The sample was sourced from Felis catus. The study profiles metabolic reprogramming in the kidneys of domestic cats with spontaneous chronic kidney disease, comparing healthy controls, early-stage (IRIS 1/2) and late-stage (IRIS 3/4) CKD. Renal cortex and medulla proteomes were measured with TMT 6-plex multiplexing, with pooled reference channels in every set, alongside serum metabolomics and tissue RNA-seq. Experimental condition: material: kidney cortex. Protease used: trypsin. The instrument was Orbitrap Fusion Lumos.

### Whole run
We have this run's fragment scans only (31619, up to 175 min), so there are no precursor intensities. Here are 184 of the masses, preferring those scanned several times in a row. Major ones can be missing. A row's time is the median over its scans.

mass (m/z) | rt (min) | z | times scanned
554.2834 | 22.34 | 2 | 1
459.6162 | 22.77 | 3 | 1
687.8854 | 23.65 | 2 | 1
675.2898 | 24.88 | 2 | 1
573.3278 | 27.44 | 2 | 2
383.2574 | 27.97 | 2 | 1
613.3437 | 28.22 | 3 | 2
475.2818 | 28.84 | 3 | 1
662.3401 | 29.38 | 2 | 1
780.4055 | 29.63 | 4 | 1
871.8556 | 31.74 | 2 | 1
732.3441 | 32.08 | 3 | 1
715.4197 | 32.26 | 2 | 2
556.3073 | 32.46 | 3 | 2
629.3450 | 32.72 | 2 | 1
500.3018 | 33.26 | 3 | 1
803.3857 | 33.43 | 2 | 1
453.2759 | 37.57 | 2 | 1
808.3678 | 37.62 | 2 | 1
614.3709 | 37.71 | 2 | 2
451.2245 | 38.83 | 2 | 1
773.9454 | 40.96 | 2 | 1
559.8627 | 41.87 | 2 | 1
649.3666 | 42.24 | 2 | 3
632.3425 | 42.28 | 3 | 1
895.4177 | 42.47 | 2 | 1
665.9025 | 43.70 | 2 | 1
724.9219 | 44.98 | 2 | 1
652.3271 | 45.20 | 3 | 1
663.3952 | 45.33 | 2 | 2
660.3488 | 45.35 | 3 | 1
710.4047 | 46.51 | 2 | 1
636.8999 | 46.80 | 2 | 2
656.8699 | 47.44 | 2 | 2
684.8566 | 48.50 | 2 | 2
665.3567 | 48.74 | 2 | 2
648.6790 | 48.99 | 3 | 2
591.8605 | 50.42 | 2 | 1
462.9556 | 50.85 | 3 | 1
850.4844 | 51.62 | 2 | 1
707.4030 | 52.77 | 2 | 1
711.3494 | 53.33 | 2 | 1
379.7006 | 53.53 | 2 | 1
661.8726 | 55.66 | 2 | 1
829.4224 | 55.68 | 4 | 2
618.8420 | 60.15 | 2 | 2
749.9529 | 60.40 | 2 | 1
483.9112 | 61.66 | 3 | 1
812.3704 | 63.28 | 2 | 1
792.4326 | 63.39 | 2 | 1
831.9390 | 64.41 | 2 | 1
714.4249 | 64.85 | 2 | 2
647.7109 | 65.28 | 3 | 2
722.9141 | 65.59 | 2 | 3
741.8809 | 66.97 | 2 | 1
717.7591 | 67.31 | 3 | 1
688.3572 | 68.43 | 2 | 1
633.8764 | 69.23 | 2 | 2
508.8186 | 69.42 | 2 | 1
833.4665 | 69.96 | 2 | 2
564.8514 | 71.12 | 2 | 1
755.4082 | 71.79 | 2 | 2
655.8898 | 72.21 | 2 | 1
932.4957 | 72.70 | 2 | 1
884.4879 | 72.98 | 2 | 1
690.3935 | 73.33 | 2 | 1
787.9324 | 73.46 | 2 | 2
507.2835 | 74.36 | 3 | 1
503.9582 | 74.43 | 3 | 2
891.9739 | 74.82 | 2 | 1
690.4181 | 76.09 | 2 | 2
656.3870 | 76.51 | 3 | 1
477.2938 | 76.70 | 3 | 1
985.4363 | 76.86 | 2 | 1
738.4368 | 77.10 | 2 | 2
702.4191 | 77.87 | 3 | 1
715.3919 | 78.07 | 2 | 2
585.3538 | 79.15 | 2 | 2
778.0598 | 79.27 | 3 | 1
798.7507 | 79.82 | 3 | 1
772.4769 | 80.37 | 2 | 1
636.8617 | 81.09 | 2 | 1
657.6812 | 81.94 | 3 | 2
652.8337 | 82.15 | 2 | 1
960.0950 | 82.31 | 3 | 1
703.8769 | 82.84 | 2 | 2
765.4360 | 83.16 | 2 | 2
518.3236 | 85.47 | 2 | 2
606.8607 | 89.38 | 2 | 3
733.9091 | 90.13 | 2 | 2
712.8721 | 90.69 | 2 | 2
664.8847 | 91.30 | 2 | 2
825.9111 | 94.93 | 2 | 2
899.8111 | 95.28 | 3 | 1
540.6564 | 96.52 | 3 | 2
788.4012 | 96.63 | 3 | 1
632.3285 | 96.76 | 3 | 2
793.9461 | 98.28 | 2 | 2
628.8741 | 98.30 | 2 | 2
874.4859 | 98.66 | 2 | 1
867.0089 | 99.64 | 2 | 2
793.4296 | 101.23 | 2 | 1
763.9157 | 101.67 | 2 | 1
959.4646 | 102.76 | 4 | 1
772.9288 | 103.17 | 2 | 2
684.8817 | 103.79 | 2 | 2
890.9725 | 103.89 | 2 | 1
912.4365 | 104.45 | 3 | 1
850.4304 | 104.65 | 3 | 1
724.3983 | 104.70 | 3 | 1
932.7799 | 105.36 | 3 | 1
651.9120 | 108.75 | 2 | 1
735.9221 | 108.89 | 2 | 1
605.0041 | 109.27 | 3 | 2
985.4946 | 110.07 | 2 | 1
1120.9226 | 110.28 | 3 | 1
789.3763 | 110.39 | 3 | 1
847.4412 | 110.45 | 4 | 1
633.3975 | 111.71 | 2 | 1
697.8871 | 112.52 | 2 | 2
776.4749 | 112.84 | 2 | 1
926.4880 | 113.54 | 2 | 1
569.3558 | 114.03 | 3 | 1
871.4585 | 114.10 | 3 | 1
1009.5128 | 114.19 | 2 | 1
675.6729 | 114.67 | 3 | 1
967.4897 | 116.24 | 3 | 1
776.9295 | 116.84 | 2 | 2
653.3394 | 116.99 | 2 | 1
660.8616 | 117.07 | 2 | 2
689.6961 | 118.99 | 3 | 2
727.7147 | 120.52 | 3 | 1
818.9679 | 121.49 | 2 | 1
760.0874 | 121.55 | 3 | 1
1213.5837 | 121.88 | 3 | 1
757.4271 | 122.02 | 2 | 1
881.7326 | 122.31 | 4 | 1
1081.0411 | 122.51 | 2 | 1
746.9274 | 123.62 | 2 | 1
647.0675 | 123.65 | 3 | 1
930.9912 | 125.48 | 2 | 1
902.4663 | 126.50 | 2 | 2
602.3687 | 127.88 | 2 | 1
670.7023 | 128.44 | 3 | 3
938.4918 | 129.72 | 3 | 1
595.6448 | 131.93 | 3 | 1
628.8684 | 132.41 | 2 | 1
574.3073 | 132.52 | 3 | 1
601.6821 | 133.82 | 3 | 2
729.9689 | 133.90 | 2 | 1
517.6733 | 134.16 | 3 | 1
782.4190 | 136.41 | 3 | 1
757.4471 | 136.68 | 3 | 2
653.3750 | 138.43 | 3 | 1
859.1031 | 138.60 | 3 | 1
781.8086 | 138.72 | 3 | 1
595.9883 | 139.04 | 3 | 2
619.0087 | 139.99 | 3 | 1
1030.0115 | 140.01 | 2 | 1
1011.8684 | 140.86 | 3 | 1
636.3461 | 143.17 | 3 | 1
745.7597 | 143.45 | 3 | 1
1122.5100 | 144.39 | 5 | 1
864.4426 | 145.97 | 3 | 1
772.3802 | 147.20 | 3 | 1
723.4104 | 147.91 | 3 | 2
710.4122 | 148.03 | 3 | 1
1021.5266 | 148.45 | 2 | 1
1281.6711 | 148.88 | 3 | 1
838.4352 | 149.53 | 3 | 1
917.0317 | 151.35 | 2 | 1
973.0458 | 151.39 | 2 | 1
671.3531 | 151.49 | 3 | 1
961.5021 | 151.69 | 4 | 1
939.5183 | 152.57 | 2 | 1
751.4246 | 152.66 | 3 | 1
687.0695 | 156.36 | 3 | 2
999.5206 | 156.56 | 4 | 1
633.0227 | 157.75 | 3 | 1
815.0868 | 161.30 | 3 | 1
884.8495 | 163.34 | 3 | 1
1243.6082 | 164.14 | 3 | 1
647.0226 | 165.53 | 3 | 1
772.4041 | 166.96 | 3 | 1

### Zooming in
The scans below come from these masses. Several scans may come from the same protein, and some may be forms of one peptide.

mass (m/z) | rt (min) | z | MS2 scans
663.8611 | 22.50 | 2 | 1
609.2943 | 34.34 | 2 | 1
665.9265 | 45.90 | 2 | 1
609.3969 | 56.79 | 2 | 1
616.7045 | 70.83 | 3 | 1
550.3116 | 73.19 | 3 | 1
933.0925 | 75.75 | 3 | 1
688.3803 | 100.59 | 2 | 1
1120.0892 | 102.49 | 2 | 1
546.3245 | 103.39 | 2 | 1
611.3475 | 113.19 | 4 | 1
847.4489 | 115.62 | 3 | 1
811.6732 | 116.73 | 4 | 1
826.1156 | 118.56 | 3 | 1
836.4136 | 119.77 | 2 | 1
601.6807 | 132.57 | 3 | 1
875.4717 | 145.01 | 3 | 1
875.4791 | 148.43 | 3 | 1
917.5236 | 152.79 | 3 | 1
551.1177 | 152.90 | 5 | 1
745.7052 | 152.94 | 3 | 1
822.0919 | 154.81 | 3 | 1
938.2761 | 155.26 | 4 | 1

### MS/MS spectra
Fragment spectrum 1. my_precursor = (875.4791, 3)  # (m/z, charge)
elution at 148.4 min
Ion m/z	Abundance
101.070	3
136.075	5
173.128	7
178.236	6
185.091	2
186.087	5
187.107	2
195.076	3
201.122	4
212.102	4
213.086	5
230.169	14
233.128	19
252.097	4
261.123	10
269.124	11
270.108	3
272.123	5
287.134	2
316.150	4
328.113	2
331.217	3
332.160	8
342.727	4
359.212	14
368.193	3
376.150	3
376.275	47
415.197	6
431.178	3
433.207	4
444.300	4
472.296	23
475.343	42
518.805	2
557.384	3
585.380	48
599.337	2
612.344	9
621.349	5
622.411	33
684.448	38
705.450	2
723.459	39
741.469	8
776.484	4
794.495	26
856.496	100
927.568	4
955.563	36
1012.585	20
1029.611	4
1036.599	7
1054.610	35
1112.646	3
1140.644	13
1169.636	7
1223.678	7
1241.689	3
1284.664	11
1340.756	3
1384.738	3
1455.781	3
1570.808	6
Explained peaks:
y1 376.275
y2 475.343
y3 622.411
y4 723.459
y5 794.495
y7 1054.610
y8 1169.636
y9 1284.664
b1 359.212
b2 472.296
b3 585.380
b4 684.448
b5 741.469
b6 856.496
b7 955.563
b8 1012.585
b9 1140.644
b10 1241.689
b11 1340.756
b12 1455.781
b13 1570.808
y4-H2O 705.450
y5-H2O 776.484
y7-H2O 1036.599
y7-H2O(2+) 518.805
b10-H2O 1223.678
a1 331.217
a2 444.300
a3 557.384
a7 927.568
a9 1112.646
int. TV-CO 173.128
int. DP-CO 185.091
int. GQ 186.087
int. TV 201.122
int. DP 213.086
int. PY-CO 233.128
int. PY 261.123
int. GQT-H2O 269.124
int. VGD 272.123
int. GQT 287.134
int. TVD 316.150
int. DDP 328.113
int. PYA 332.160
int. DPY 376.150
int. TVDD 431.178
int. PYAT 433.207
Q immonium 101.070
Y immonium 136.075
whole tag 230.169
ID: (+229.16)-EILVGDVGQTVDDPYATFVK(+229.16) (near certain, 99%)

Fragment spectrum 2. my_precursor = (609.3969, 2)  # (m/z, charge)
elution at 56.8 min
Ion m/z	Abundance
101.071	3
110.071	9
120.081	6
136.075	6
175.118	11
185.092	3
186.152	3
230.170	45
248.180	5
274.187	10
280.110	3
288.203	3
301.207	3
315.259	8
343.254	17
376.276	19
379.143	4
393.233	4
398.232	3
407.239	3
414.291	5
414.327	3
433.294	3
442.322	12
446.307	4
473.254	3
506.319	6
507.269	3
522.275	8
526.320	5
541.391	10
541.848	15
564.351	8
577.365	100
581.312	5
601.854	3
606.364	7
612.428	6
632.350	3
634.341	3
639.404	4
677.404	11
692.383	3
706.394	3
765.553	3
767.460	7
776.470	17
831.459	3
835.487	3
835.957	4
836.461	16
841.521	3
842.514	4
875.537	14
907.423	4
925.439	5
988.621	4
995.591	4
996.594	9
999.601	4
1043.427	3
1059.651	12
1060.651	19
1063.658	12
Explained peaks:
y1 376.276
y3 606.364
y4 677.404
y5 776.470
y6 875.537
b1 343.254
b2 442.322
b3 541.391
b4 612.428
b6 842.514
a1 315.259
a2 414.327
whole tag 230.170
ID: (+229.16)-LVVATEK(+229.16) (very likely, 95%)

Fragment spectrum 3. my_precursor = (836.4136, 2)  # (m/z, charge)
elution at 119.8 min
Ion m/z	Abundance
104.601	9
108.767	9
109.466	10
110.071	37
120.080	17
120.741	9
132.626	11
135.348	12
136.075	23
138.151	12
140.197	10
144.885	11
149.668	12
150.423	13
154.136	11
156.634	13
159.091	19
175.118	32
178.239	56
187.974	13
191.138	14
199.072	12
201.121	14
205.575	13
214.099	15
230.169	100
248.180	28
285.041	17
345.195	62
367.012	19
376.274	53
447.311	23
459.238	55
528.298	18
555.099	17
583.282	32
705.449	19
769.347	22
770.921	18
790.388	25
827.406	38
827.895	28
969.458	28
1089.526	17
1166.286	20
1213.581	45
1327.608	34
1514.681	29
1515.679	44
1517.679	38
Explained peaks:
y1 175.118
y5 583.282
y7 769.347
y9 969.458
y11 1213.581
y12 1327.608
b1 345.195
b2 459.238
b5 790.388
b8 1089.526
a3 528.298
p-H2O(2+) 827.406
p-NH3(2+) 827.895
F immonium 120.080
whole tag 230.169
ID: (+229.16)-DNPFSLGESFSSR (near certain, 99%)

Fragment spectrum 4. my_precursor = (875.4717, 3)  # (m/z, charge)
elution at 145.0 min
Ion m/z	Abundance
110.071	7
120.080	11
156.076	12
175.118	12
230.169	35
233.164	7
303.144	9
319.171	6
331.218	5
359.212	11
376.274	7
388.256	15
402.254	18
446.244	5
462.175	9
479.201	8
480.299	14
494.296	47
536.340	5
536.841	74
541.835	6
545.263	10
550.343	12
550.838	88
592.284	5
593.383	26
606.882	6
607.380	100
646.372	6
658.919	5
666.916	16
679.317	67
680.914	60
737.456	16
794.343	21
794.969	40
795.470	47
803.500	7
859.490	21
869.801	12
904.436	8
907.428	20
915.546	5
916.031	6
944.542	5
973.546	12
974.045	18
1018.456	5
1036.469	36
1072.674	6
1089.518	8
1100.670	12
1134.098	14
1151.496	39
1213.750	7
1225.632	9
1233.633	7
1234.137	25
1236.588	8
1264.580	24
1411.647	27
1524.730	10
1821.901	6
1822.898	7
Explained peaks:
y1 175.118
y3 319.171
y4 479.201
y5 592.284
y6 679.317
y7 794.343
y8 907.428
y9 1036.469
y10 1151.496
y11 1264.580
y12 1411.647
y13 1524.730
y16 1821.901
b1 359.212
b2 446.244
b3 803.500
b3(2+) 402.254
b5(2+) 494.296
b6 1100.670
b6(2+) 550.838
b7 1213.750
b7(2+) 607.380
b8(2+) 680.914
b9(2+) 737.456
b10(2+) 794.969
b11(2+) 859.490
b12(2+) 916.031
b13(2+) 973.546
y4-NH3 462.175
y9-H2O 1018.456
b6-H2O(2+) 541.835
a1 331.218
a6 1072.674
p-NH3(3+) 869.801
F immonium 120.080
whole tag 230.169
b10(2+) isotope 795.470
b13(2+) isotope 974.045
y16 isotope 1822.898
ID: (+229.16)-ESK(+229.16)PSIIFIDEIDSLC(+57.02)GSR (near certain, 99%)

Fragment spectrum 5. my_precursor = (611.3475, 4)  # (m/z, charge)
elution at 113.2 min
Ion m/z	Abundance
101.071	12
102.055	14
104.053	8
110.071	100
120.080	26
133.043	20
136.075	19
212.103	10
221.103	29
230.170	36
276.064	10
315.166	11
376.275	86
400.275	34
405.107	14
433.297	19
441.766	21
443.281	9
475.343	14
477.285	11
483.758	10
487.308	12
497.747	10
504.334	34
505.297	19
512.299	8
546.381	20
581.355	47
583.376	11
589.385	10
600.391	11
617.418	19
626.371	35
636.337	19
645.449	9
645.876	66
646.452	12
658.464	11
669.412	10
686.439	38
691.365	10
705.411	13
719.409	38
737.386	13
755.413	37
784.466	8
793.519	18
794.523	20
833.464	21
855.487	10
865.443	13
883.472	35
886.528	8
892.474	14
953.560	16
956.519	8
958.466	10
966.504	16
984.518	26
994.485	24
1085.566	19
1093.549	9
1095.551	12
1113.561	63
Explained peaks:
y1 376.275
y2 504.334
y3 617.418
y5 892.474
b2 658.464
b7(2+) 581.355
b8(2+) 645.876
b9(2+) 719.409
b11(2+) 833.464
y2-NH3 487.308
y3-NH3 600.391
Q immonium 101.071
E immonium 102.055
F immonium 120.080
C(cam) immonium 133.043
whole tag 230.170
ID: (+229.16)-AK(+229.16)PPPPDEFIDC(+57.02)LQK(+229.16) (near certain, 99%)

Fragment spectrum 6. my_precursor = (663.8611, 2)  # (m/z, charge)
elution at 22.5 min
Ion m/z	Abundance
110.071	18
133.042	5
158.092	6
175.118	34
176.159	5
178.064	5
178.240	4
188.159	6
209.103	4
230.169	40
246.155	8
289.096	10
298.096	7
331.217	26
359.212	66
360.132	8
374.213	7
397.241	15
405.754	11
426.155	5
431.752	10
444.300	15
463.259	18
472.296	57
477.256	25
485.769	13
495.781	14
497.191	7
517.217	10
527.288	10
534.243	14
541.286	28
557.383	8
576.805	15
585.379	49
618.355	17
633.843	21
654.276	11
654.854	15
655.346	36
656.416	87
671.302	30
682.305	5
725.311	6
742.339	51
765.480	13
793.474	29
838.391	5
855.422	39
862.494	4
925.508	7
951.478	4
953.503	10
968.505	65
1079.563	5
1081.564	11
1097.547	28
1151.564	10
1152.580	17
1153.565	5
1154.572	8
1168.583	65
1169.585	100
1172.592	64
Explained peaks:
y1 175.118
y2 246.155
y3 374.213
y4 534.243
y5 671.302
y6 742.339
y7 855.422
y8 968.505
b1 359.212
b2 472.296
b3 585.379
b4 656.416
b5 793.474
b5(2+) 397.241
b6 953.503
b6(2+) 477.256
b7 1081.564
b7(2+) 541.286
b8(2+) 576.805
y1-NH3 158.092
y4-NH3 517.217
y5-NH3 654.276
y6-NH3 725.311
y7-NH3 838.391
y8-NH3 951.478
a1 331.217
a2 444.300
a3 557.383
a5 765.480
a6 925.508
p-H2O(2+) 654.854
p-NH3(2+) 655.346
int. AH 209.103
int. C(+57.02)Q 289.096
int. HC(+57.02) 298.096
int. C(+57.02)QA 360.132
int. HC(+57.02)Q 426.155
int. AHC(+57.02)Q 497.191
H immonium 110.071
C(cam) immonium 133.042
whole tag 230.169
ID: (+229.16)-ELIAHC(+57.02)QAR (near certain, 99%)

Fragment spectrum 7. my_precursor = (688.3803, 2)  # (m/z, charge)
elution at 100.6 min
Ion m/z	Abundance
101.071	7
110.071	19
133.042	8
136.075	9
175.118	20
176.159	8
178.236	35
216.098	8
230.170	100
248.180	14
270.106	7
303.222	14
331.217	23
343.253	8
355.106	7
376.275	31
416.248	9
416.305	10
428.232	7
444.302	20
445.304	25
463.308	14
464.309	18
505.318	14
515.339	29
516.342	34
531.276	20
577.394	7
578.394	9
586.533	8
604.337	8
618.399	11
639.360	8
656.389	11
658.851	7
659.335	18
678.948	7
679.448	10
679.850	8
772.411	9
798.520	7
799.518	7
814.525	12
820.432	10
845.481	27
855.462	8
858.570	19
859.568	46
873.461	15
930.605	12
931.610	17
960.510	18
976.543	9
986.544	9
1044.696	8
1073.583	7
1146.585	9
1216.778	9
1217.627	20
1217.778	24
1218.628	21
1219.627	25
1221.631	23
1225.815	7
Explained peaks:
y1 175.118
y5 604.337
y7 845.481
y8 960.510
b1 416.248
b2 531.276
b3 659.335
b4 772.411
b5 873.461
b6 986.544
b7 1073.583
b5-H2O 855.462
Q immonium 101.071
whole tag 230.170
ID: (+229.16)-WDQLTLSQR (near certain, 99%)

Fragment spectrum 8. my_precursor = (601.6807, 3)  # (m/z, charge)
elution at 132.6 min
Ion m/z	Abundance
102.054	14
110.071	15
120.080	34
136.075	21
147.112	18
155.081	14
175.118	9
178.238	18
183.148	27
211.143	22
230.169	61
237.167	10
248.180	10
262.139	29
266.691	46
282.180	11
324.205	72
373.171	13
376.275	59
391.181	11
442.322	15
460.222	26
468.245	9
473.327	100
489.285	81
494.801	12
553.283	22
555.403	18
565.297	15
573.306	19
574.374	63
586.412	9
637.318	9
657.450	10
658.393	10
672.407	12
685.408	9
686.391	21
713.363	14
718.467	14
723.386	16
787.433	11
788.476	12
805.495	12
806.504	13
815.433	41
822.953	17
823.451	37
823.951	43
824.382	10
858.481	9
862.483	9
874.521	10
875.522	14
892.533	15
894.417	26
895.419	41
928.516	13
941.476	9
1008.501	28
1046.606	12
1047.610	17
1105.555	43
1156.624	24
Explained peaks:
y1 376.275
y2(2+) 266.691
y3(2+) 324.205
y6(2+) 494.801
y9(2+) 672.407
b2 460.222
b3 573.306
b4 686.391
b5 815.433
b6 928.516
b8 1156.624
y5-NH3 858.481
a4 658.393
a5 787.433
E immonium 102.054
whole tag 230.169
ID: (+229.16)-DDILEILDDRK(+229.16) (near certain, 99%)

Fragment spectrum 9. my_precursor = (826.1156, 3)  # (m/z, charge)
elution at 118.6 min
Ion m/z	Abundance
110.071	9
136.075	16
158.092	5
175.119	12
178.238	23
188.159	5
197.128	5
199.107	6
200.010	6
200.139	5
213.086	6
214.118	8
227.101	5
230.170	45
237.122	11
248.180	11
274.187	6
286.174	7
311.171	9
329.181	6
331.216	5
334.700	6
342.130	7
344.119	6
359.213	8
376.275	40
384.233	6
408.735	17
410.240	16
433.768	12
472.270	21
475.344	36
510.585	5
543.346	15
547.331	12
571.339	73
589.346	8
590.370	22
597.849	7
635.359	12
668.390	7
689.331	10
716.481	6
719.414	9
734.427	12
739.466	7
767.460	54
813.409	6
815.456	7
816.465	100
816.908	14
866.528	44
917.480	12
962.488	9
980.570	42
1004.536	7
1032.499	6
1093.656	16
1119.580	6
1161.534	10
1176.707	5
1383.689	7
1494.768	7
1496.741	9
Explained peaks:
y1 376.275
y2 475.344
y3 590.370
y4 719.414
y5 816.465
y5(2+) 408.735
y7 1004.536
y8 1119.580
y10 1383.689
b2 472.270
b3 571.339
b4 668.390
b5 767.460
b6 866.528
b7 980.570
b8 1093.656
a3 543.346
a5 739.466
int. VP 197.128
int. TP 199.107
int. NV 214.118
int. PE 227.101
int. NVP 311.171
int. NIT 329.181
int. PED 342.130
int. NVPV 410.240
Y immonium 136.075
whole tag 230.170
ID: (+229.16)-QNVPVVNITYDSTPEDVK(+229.16) (near certain, 99%)

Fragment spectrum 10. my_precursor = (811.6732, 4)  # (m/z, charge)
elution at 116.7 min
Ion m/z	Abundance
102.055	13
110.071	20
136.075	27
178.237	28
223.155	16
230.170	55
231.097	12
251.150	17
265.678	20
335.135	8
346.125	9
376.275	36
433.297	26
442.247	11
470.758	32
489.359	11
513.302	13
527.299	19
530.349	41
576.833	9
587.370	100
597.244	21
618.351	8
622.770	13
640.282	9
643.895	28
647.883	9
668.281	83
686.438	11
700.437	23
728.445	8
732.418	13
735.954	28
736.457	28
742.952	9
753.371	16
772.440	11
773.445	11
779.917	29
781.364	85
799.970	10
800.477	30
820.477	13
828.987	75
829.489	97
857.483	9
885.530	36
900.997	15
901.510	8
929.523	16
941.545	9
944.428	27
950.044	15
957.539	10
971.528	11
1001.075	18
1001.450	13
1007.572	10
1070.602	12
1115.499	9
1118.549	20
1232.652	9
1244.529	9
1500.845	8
Explained peaks:
y1 376.275
y2 433.297
y3 530.349
y3(2+) 265.678
y4 587.370
y5 686.438
y6 800.477
y7 929.523
y8(2+) 643.895
y9(2+) 700.437
y10(2+) 735.954
y12(2+) 828.987
y13(2+) 885.530
y14(2+) 950.044
b2 251.150
b5 597.244
b6 668.281
b7 781.364
b8 944.428
b9 1001.450
b10 1115.499
b11 1244.529
b11(2+) 622.770
y12-NH3(2+) 820.477
y14-NH3(2+) 941.545
a2 223.155
a6 640.282
a7 753.371
int. ET 231.097
int. YGN 335.135
E immonium 102.055
H immonium 110.071
Y immonium 136.075
whole tag 230.170
y10(2+) isotope 736.457
y12(2+) isotope 829.489
ID: HIDC(+57.02)AAIYGNETEIGEALK(+229.16)ENVGPGK(+229.16) (near certain, 99%)

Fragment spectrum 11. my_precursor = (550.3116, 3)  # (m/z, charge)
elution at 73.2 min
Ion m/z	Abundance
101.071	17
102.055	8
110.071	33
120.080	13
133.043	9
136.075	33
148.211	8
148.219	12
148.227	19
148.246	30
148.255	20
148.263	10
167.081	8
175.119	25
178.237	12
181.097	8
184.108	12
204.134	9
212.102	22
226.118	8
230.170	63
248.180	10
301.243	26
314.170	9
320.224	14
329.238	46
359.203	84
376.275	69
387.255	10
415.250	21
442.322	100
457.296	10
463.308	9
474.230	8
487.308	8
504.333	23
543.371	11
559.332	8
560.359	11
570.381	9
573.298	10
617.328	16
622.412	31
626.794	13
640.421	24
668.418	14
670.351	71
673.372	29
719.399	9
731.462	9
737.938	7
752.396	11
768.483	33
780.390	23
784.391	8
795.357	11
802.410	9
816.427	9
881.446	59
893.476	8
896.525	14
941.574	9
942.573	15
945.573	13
Explained peaks:
y1 175.119
y3 359.203
y4 474.230
y5 573.298
y6 670.351
y7 784.391
y8 881.446
b1 329.238
b2 442.322
b4 640.421
b5 768.483
b4-H2O 622.412
a1 301.243
Q immonium 101.071
whole tag 230.170
ID: (+229.16)-VLPTQPNPVDPSR (near certain, 99%)

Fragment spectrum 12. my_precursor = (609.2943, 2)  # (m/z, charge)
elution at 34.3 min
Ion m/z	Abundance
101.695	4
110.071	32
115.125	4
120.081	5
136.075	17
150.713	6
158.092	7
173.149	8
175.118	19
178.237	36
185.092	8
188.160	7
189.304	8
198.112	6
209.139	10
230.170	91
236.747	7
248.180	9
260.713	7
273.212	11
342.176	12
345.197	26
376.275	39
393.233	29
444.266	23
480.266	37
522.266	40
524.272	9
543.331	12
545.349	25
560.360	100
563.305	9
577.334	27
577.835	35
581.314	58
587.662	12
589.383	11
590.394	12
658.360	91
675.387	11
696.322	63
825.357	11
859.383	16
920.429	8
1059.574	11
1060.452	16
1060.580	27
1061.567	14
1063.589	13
Explained peaks:
y1 175.118
y4 522.266
y7 825.357
b1 393.233
b2 524.272
b4 696.322
b5 859.383
y1-NH3 158.092
y3-NH3 342.176
Y immonium 136.075
whole tag 230.170
ID: (+229.16)-YMGDYPSR (near certain, 98%)

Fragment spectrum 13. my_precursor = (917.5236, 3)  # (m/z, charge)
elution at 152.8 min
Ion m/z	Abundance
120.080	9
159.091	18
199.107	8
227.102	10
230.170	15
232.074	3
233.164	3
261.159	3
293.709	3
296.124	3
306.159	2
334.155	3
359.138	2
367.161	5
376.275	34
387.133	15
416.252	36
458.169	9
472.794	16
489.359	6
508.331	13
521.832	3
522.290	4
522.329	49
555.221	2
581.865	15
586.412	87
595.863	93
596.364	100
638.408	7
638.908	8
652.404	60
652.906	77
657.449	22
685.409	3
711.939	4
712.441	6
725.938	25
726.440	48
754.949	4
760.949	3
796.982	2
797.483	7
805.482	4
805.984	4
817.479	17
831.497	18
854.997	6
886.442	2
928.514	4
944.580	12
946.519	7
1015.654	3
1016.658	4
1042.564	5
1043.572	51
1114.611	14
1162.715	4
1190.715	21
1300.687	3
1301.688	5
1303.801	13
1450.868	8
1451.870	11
Explained peaks:
y1 376.275
y2 489.359
y3 586.412
y3(2+) 293.709
y4 657.449
y5 817.479
y6 946.519
y7 1043.572
y7(2+) 522.290
y8 1114.611
y9 1300.687
b3 831.497
b3(2+) 416.252
b4 944.580
b4(2+) 472.794
b5(2+) 522.329
b6 1190.715
b6(2+) 595.863
b7 1303.801
b7(2+) 652.404
b8 1450.868
b8(2+) 725.938
y6-H2O 928.514
a6 1162.715
int. PE-CO 199.107
int. PE 227.102
int. C(+57.02)A 232.074
int. FI-CO 233.164
int. FI 261.159
int. FW-CO 306.159
int. FW 334.155
int. PEC(+57.02) 387.133
int. APEC(+57.02) 458.169
int. PEC(+57.02)AP 555.221
F immonium 120.080
W immonium 159.091
whole tag 230.170
b6(2+) isotope 596.364
b7(2+) isotope 652.906
b8 isotope 1451.870
ID: (+229.16)-K(+229.16)EDLVFIFWAPEC(+57.02)APLK(+229.16) (near certain, 99%)

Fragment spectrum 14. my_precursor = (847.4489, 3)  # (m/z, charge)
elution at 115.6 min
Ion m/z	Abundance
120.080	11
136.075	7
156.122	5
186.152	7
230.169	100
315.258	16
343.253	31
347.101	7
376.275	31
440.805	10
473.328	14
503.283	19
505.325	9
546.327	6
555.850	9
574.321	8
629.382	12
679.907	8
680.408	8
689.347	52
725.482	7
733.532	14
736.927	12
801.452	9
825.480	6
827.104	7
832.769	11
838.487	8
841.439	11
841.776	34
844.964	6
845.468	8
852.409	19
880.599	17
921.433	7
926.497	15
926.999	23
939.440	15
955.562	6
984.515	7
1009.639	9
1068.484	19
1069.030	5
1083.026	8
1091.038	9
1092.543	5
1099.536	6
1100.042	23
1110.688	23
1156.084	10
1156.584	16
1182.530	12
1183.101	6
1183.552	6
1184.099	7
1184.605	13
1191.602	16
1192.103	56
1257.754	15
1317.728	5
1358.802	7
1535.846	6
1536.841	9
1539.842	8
Explained peaks:
y1 376.275
y2 733.532
y3 880.599
y3(2+) 440.805
y4 1009.639
y4(2+) 505.325
y5 1110.688
y5(2+) 555.850
y6 1257.754
y6(2+) 629.382
y7 1358.802
y7(2+) 679.907
y8(2+) 736.927
y9(2+) 801.452
y10(2+) 844.964
y11(2+) 926.497
y14(2+) 1099.536
b1 343.253
b2 503.283
b3 574.321
b4 689.347
b5 852.409
b6 939.440
b7 1068.484
b8 1182.530
b14(2+) 1083.026
y14-NH3(2+) 1091.038
b6-H2O 921.433
a1 315.258
a3 546.327
p-H2O(3+) 841.439
p-NH3(3+) 841.776
int. C(+57.02)AD 347.101
F immonium 120.080
Y immonium 136.075
whole tag 230.169
y7(2+) isotope 680.408
y10(2+) isotope 845.468
y11(2+) isotope 926.999
ID: (+229.16)-LC(+57.02)ADYSENTFTEFK(+229.16)K(+229.16) (near certain, 99%)

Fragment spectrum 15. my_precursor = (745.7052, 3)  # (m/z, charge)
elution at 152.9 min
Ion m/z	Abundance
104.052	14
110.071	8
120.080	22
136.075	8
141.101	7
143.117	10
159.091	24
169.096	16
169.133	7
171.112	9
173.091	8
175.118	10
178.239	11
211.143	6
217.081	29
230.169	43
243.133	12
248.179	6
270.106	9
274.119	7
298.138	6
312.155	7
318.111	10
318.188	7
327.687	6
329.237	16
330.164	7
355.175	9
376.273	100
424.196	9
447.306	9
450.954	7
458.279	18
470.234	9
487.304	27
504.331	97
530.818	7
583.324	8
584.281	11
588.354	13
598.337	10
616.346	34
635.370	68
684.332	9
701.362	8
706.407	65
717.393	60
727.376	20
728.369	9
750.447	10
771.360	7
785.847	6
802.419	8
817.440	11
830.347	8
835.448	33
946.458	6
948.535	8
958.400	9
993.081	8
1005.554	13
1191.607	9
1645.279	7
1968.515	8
Explained peaks:
y1 376.273
y2 504.331
y3 635.370
y3(2+) 318.188
y4 706.407
y5 835.448
y6 948.535
y7 1005.554
y9 1191.607
b2 217.081
b3 330.164
b6 684.332
b7 771.360
y2-NH3 487.304
y5-H2O 817.440
b3-H2O 312.155
int. PA-CO 141.101
int. GL-CO 143.117
int. PA 169.096
int. GL 171.112
int. LP 211.143
int. LE 243.133
int. WS 274.119
int. AMD 318.111
int. PAW 355.175
int. PAWSAA 584.281
M immonium 104.052
W immonium 159.091
whole tag 230.169
ID: TDLPAWSAAMDAGLEAMQK(+229.16) (near certain, 99%)

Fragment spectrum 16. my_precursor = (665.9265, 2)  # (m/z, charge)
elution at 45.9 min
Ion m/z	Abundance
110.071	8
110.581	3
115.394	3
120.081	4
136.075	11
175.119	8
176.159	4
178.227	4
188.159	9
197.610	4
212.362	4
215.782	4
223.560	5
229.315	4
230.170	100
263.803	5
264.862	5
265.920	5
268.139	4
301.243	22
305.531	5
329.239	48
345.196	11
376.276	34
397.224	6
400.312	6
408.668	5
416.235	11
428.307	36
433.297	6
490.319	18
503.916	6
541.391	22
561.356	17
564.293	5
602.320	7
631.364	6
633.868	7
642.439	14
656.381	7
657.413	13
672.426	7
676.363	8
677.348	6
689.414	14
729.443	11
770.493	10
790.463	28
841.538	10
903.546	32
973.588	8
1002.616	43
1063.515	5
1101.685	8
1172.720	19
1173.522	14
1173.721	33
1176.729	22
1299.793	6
Explained peaks:
y1 376.276
y2 490.319
y3 561.356
y4 689.414
y5 790.463
y6 903.546
y7 1002.616
b1 329.239
b2 428.307
b3 541.391
b4 642.439
b5 770.493
b6 841.538
a1 301.243
a2 400.312
p-NH3(2+) 657.413
whole tag 230.170
ID: (+229.16)-VVLTQANK(+229.16) (near certain, 99%)

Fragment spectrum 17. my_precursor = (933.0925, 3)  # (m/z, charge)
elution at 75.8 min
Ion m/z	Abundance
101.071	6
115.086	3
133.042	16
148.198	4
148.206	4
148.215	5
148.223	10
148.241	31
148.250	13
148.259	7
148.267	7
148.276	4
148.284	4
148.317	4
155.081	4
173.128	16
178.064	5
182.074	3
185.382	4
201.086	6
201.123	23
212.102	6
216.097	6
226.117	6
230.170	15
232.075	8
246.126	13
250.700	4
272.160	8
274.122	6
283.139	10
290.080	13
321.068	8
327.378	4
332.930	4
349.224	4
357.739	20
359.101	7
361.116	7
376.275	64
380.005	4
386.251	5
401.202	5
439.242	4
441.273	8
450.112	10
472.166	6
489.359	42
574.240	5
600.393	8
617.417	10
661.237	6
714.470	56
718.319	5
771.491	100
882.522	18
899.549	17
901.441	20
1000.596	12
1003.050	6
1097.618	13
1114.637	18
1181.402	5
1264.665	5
Explained peaks:
y1 376.275
y2 489.359
y3 617.417
y4 714.470
y4(2+) 357.739
y5 771.491
y5(2+) 386.251
y6 899.549
y7 1000.596
y8 1114.637
b2 201.123
b3 272.160
b4 401.202
b10 1181.402
y3-NH3 600.393
y4-NH3(2+) 349.224
y6-NH3 882.522
y8-NH3 1097.618
a2 173.128
int. GP 155.081
int. AE 201.086
int. NT 216.097
int. PQ 226.117
int. AC(+57.02) 232.075
int. C(+57.02)I-CO 246.126
int. C(+57.02)I 274.122
int. QGP 283.139
int. EC(+57.02) 290.080
int. C(+57.02)C(+57.02) 321.068
int. AEC(+57.02) 361.116
int. EC(+57.02)C(+57.02) 450.112
Q immonium 101.071
C(cam) immonium 133.042
whole tag 230.170
ID: SLAEC(+57.02)C(+57.02)ESEDSAAC(+57.02)INTQGPQLK(+229.16) (near certain, 99%)

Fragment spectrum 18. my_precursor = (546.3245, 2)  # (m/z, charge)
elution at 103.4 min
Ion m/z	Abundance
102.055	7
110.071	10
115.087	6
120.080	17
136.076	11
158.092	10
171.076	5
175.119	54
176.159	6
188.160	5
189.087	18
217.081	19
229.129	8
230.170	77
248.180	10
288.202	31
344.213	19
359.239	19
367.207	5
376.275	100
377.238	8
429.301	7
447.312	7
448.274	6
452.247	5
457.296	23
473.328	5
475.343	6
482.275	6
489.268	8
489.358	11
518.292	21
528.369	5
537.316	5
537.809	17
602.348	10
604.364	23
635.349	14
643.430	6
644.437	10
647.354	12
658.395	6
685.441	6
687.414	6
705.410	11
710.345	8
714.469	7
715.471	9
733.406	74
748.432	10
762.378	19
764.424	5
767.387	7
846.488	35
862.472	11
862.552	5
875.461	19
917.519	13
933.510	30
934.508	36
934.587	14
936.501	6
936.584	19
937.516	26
Explained peaks:
y1 175.119
y3 359.239
y5 635.349
y6 748.432
b1 344.213
b2 457.296
b3 604.364
b4 733.406
b5 846.488
b6 917.519
y1-NH3 158.092
y2-NH3 229.129
a2 429.301
a4 705.410
p-H2O(2+) 537.316
p-NH3(2+) 537.809
E immonium 102.055
F immonium 120.080
whole tag 230.170
ID: (+229.16)-NLFELAR (likely, 75%); or something else (long shot, 25%)

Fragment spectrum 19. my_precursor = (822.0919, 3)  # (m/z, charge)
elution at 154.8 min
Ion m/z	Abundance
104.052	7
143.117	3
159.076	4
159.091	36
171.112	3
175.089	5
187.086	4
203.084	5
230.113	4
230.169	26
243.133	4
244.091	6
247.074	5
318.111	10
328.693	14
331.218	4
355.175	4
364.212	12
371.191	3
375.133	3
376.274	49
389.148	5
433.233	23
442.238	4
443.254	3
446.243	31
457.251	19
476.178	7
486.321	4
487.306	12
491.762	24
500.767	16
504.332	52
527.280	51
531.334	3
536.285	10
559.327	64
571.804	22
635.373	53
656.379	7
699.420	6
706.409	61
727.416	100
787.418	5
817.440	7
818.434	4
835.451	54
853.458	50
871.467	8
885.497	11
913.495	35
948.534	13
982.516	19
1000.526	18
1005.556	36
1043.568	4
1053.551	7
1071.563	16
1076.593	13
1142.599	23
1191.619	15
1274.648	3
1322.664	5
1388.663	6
Relative to scan 15, this peptide measures about 229.16 Da heavier. Recurring here: that scan's y1, y2, y3, y4, y5, y6, y7 and y9. Moved by the same mass: scan 15's b2 to 446.243, b3 to 559.327, b6 to 913.495, b7 to 1000.526.
Explained peaks:
y1 376.274
y2 504.332
y3 635.373
y4 706.409
y5 835.451
y6 948.534
y7 1005.556
y8 1076.593
y9 1191.619
y10 1322.664
b1 331.218
b2 446.243
b3 559.327
b4 656.379
b5 727.416
b6 913.495
b7 1000.526
b8 1071.563
b9 1142.599
b11 1388.663
y2-H2O 486.321
y2-NH3 487.306
y5-H2O 817.440
b7-H2O 982.516
b8-H2O 1053.551
a3 531.334
a5 699.420
a6 885.497
a8 1043.568
int. GL-CO 143.117
int. SA 159.076
int. GL 171.112
int. AM-CO 175.089
int. AM 203.084
int. SAA 230.113
int. LE 243.133
int. DAG 244.091
int. MD 247.074
int. AMD 318.111
int. PAW 355.175
int. AGLE 371.191
int. MDAG 375.133
int. AAMD 389.148
M immonium 104.052
W immonium 159.091
whole tag 230.169
ID: (+229.16)-TDLPAWSAAMDAGLEAMQK(+229.16) (near certain, 99%)

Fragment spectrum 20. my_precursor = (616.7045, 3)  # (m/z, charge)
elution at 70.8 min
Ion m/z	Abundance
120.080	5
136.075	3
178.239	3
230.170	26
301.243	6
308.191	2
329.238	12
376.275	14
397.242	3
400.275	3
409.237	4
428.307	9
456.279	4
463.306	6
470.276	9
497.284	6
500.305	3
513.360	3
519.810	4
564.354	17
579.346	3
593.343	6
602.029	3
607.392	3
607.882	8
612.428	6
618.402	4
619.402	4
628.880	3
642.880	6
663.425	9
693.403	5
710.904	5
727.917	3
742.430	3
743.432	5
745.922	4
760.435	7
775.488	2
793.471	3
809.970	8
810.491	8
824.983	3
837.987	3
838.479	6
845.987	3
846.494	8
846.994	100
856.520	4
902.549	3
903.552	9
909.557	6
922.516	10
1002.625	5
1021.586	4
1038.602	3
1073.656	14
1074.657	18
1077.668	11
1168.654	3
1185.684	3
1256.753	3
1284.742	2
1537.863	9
Explained peaks:
y1 376.275
y2 463.306
y3 564.354
y4 663.425
y6 909.557
y10(2+) 710.904
y11(2+) 760.435
b1 329.238
b2 428.307
b6(2+) 470.276
b7 1038.602
b7(2+) 519.810
b8 1185.684
b8(2+) 593.343
b9 1284.742
b9(2+) 642.880
b10(2+) 693.403
b5-NH3 793.471
b5-NH3(2+) 397.242
b6-NH3 922.516
b7-NH3 1021.586
b8-NH3 1168.654
b11-H2O(2+) 727.917
a1 301.243
a9 1256.753
F immonium 120.080
whole tag 230.170
ID: (+229.16)-VVPREEVFVTSK(+229.16) (near certain, 99%)
Likely also present: (+229.16)-VGNIEIK(+229.16) [z=2] - b3 500.305, y3 618.402, b5 742.430, y6 902.549

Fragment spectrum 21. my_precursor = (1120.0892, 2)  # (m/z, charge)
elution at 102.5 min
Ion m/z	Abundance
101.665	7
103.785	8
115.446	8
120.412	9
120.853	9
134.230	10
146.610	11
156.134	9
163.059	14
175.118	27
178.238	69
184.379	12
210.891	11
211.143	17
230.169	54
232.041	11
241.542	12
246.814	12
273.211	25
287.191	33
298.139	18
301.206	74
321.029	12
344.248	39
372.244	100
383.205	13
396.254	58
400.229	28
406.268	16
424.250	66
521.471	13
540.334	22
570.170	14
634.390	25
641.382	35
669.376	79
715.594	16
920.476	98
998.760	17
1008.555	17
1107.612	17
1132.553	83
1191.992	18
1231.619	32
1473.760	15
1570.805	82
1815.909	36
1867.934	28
Explained peaks:
y1 175.118
y10 920.476
y12 1132.553
y13 1231.619
y15 1473.760
y16 1570.805
y19 1867.934
b1 301.206
b2 372.244
b4 540.334
b5 669.376
b8 1008.555
b9 1107.612
a1 273.211
a2 344.248
a5 641.382
int. PL 211.143
int. PAE 298.139
whole tag 230.169
ID: (+229.16)-AAPAEPLEVPDSTATGGLASR (very likely, 90%)

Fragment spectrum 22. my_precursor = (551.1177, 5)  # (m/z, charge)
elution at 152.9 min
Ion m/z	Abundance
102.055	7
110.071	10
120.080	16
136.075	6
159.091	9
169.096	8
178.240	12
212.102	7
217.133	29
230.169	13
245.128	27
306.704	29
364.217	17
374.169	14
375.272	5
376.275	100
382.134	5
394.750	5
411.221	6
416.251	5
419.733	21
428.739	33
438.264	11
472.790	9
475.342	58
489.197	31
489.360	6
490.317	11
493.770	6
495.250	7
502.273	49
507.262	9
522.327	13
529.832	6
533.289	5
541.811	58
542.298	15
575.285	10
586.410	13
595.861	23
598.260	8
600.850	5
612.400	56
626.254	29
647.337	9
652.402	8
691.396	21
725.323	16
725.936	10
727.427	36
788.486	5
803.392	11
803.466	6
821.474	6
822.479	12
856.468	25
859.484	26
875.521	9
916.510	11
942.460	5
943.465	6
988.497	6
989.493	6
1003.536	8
Explained peaks:
y1 376.275
y2 489.360
y3 586.410
b3(2+) 416.251
b4(2+) 472.790
b5(2+) 522.327
b6(2+) 595.861
b7(2+) 652.402
b8(2+) 725.936
E immonium 102.055
F immonium 120.080
W immonium 159.091
whole tag 230.169
ID: (+229.16)-K(+229.16)EDLVFIFWAPEC(+57.02)APLK(+229.16) isolated at M+1 (near certain, 99%)

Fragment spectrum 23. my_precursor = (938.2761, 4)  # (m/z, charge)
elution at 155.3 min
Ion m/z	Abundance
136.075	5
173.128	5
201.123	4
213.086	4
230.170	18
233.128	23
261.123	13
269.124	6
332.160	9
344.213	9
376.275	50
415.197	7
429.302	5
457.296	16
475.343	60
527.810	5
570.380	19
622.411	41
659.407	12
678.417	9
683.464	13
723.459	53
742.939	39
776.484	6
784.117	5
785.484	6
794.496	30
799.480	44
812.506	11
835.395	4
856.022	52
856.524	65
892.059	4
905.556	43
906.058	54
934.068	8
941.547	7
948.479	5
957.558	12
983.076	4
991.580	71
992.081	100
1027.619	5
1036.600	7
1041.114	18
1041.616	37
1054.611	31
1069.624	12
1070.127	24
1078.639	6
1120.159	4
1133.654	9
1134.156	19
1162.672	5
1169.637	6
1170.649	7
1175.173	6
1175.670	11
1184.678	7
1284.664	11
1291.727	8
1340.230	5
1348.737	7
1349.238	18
Relative to scan 1, this peptide measures about 1125.66 Da heavier. Recurring here: that scan's y1, y2, y3, y4, y5, y7, y8 and y9.
Explained peaks:
y1 376.275
y2 475.343
y3 622.411
y4 723.459
y5 794.496
y6 957.558
y7 1054.611
y7(2+) 527.810
y8 1169.637
y9 1284.664
b1 344.213
b2 457.296
b3 570.380
b4 683.464
b5 812.506
b6 941.547
b8(2+) 678.417
b9(2+) 742.939
b10(2+) 799.480
b11(2+) 856.022
b12(2+) 905.556
b13(2+) 934.068
b14(2+) 991.580
b15(2+) 1041.114
b16(2+) 1069.624
b17(2+) 1133.654
b21(2+) 1348.737
y5-H2O 776.484
y7-H2O 1036.600
b14-NH3(2+) 983.076
b18-H2O(2+) 1175.173
b18-NH3(2+) 1175.670
b21-NH3(2+) 1340.230
a2 429.302
int. TV-CO 173.128
int. TV 201.123
int. DP 213.086
int. PY-CO 233.128
int. PY 261.123
int. PYA 332.160
Y immonium 136.075
whole tag 230.170
b11(2+) isotope 856.524
b12(2+) isotope 906.058
b14(2+) isotope 992.081
b15(2+) isotope 1041.616
b16(2+) isotope 1070.127
b17(2+) isotope 1134.156
y8 isotope 1170.649
b21(2+) isotope 1349.238
ID: (+229.16)-NIILEEGK(+229.16)EILVGDVGQTVDDPYATFVK(+229.16) (near certain, 99%)

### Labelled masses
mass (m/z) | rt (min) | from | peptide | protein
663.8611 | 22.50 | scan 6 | (+229.16)-ELIAHC(+57.02)QAR | AKR1A1
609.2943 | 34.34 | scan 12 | (+229.16)-YMGDYPSR | MYO7B
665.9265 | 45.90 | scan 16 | (+229.16)-VVLTQANK(+229.16) | SEC31A
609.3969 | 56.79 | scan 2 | (+229.16)-LVVATEK(+229.16) | EMC1
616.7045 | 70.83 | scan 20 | (+229.16)-VVPREEVFVTSK(+229.16) | AKR1A1
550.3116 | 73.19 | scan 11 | (+229.16)-VLPTQPNPVDPSR | EMC1
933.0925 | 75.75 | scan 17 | SLAEC(+57.02)C(+57.02)ESEDSAAC(+57.02)INTQGPQLK(+229.16) | Vitamin D-binding protein (A0ABI7XRM3)
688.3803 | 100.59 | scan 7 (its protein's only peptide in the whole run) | (+229.16)-WDQLTLSQR | SPIC (rests on one peptide)
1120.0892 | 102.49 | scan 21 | (+229.16)-AAPAEPLEVPDSTATGGLASR | TKFC
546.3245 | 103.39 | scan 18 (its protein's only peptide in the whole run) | (+229.16)-NLFELAR (uncertain) | vesicle-fusing ATPase (A0ABI7WDE1), if the peptide is right (rests on one peptide)
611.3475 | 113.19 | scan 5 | (+229.16)-AK(+229.16)PPPPDEFIDC(+57.02)LQK(+229.16) | EPS8
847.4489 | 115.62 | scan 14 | (+229.16)-LC(+57.02)ADYSENTFTEFK(+229.16)K(+229.16) | Vitamin D-binding protein (A0ABI7XRM3)
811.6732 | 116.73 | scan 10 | HIDC(+57.02)AAIYGNETEIGEALK(+229.16)ENVGPGK(+229.16) | AKR1A1
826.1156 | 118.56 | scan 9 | (+229.16)-QNVPVVNITYDSTPEDVK(+229.16) | EPS8
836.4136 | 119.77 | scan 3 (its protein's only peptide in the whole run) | (+229.16)-DNPFSLGESFSSR | ARFGAP2 (rests on one peptide)
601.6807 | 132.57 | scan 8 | (+229.16)-DDILEILDDRK(+229.16) | EPS8
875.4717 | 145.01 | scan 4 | (+229.16)-ESK(+229.16)PSIIFIDEIDSLC(+57.02)GSR | VPS4B
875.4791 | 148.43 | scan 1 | (+229.16)-EILVGDVGQTVDDPYATFVK(+229.16) | MANF
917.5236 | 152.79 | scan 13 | (+229.16)-K(+229.16)EDLVFIFWAPEC(+57.02)APLK(+229.16) | MANF
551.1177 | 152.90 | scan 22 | (+229.16)-K(+229.16)EDLVFIFWAPEC(+57.02)APLK(+229.16) isolated at M+1 | MANF
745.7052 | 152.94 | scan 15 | TDLPAWSAAMDAGLEAMQK(+229.16) | TKFC
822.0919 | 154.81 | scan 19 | (+229.16)-TDLPAWSAAMDAGLEAMQK(+229.16) | TKFC
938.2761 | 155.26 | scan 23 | (+229.16)-NIILEEGK(+229.16)EILVGDVGQTVDDPYATFVK(+229.16) | MANF

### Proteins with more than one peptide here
- Scans 1, 13, 22 and 23: 3 peptides of ADF-H domain-containing protein (MANF, A0ABI7ZQ15). These scans cover residues 90-117 and 140-156 of its 210 residues.
- Scans 2 and 11: 2 peptides of ER membrane protein complex subunit 1 (EMC1, A0ABI7ZPV3). These scans cover residues 78-84 and 300-312 of its 1015 residues.
- Scans 5, 8 and 9: 3 peptides of SH3 domain-containing protein (EPS8, A0ABI7Z1D7). These scans cover residues 421-435, 655-665 and 814-831 of its 922 residues.
- Scans 6, 10 and 20: 3 peptides of Aldo-keto reductase family 1 member A1 (AKR1A1, A0ABI8A0B5). These scans cover residues 43-80 and 195-203 of its 325 residues.
- Scans 14 and 17: 2 peptides of Vitamin D-binding protein (GC, A0ABI7XRM3). These scans cover residues 371-393 and 406-420 of its 474 residues.
- Scans 15, 19 and 21: 2 peptides of Triokinase/FMN cyclase (TKFC, A0ABI8ABE6). These scans cover residues 352-372 and 466-484 of its 578 residues.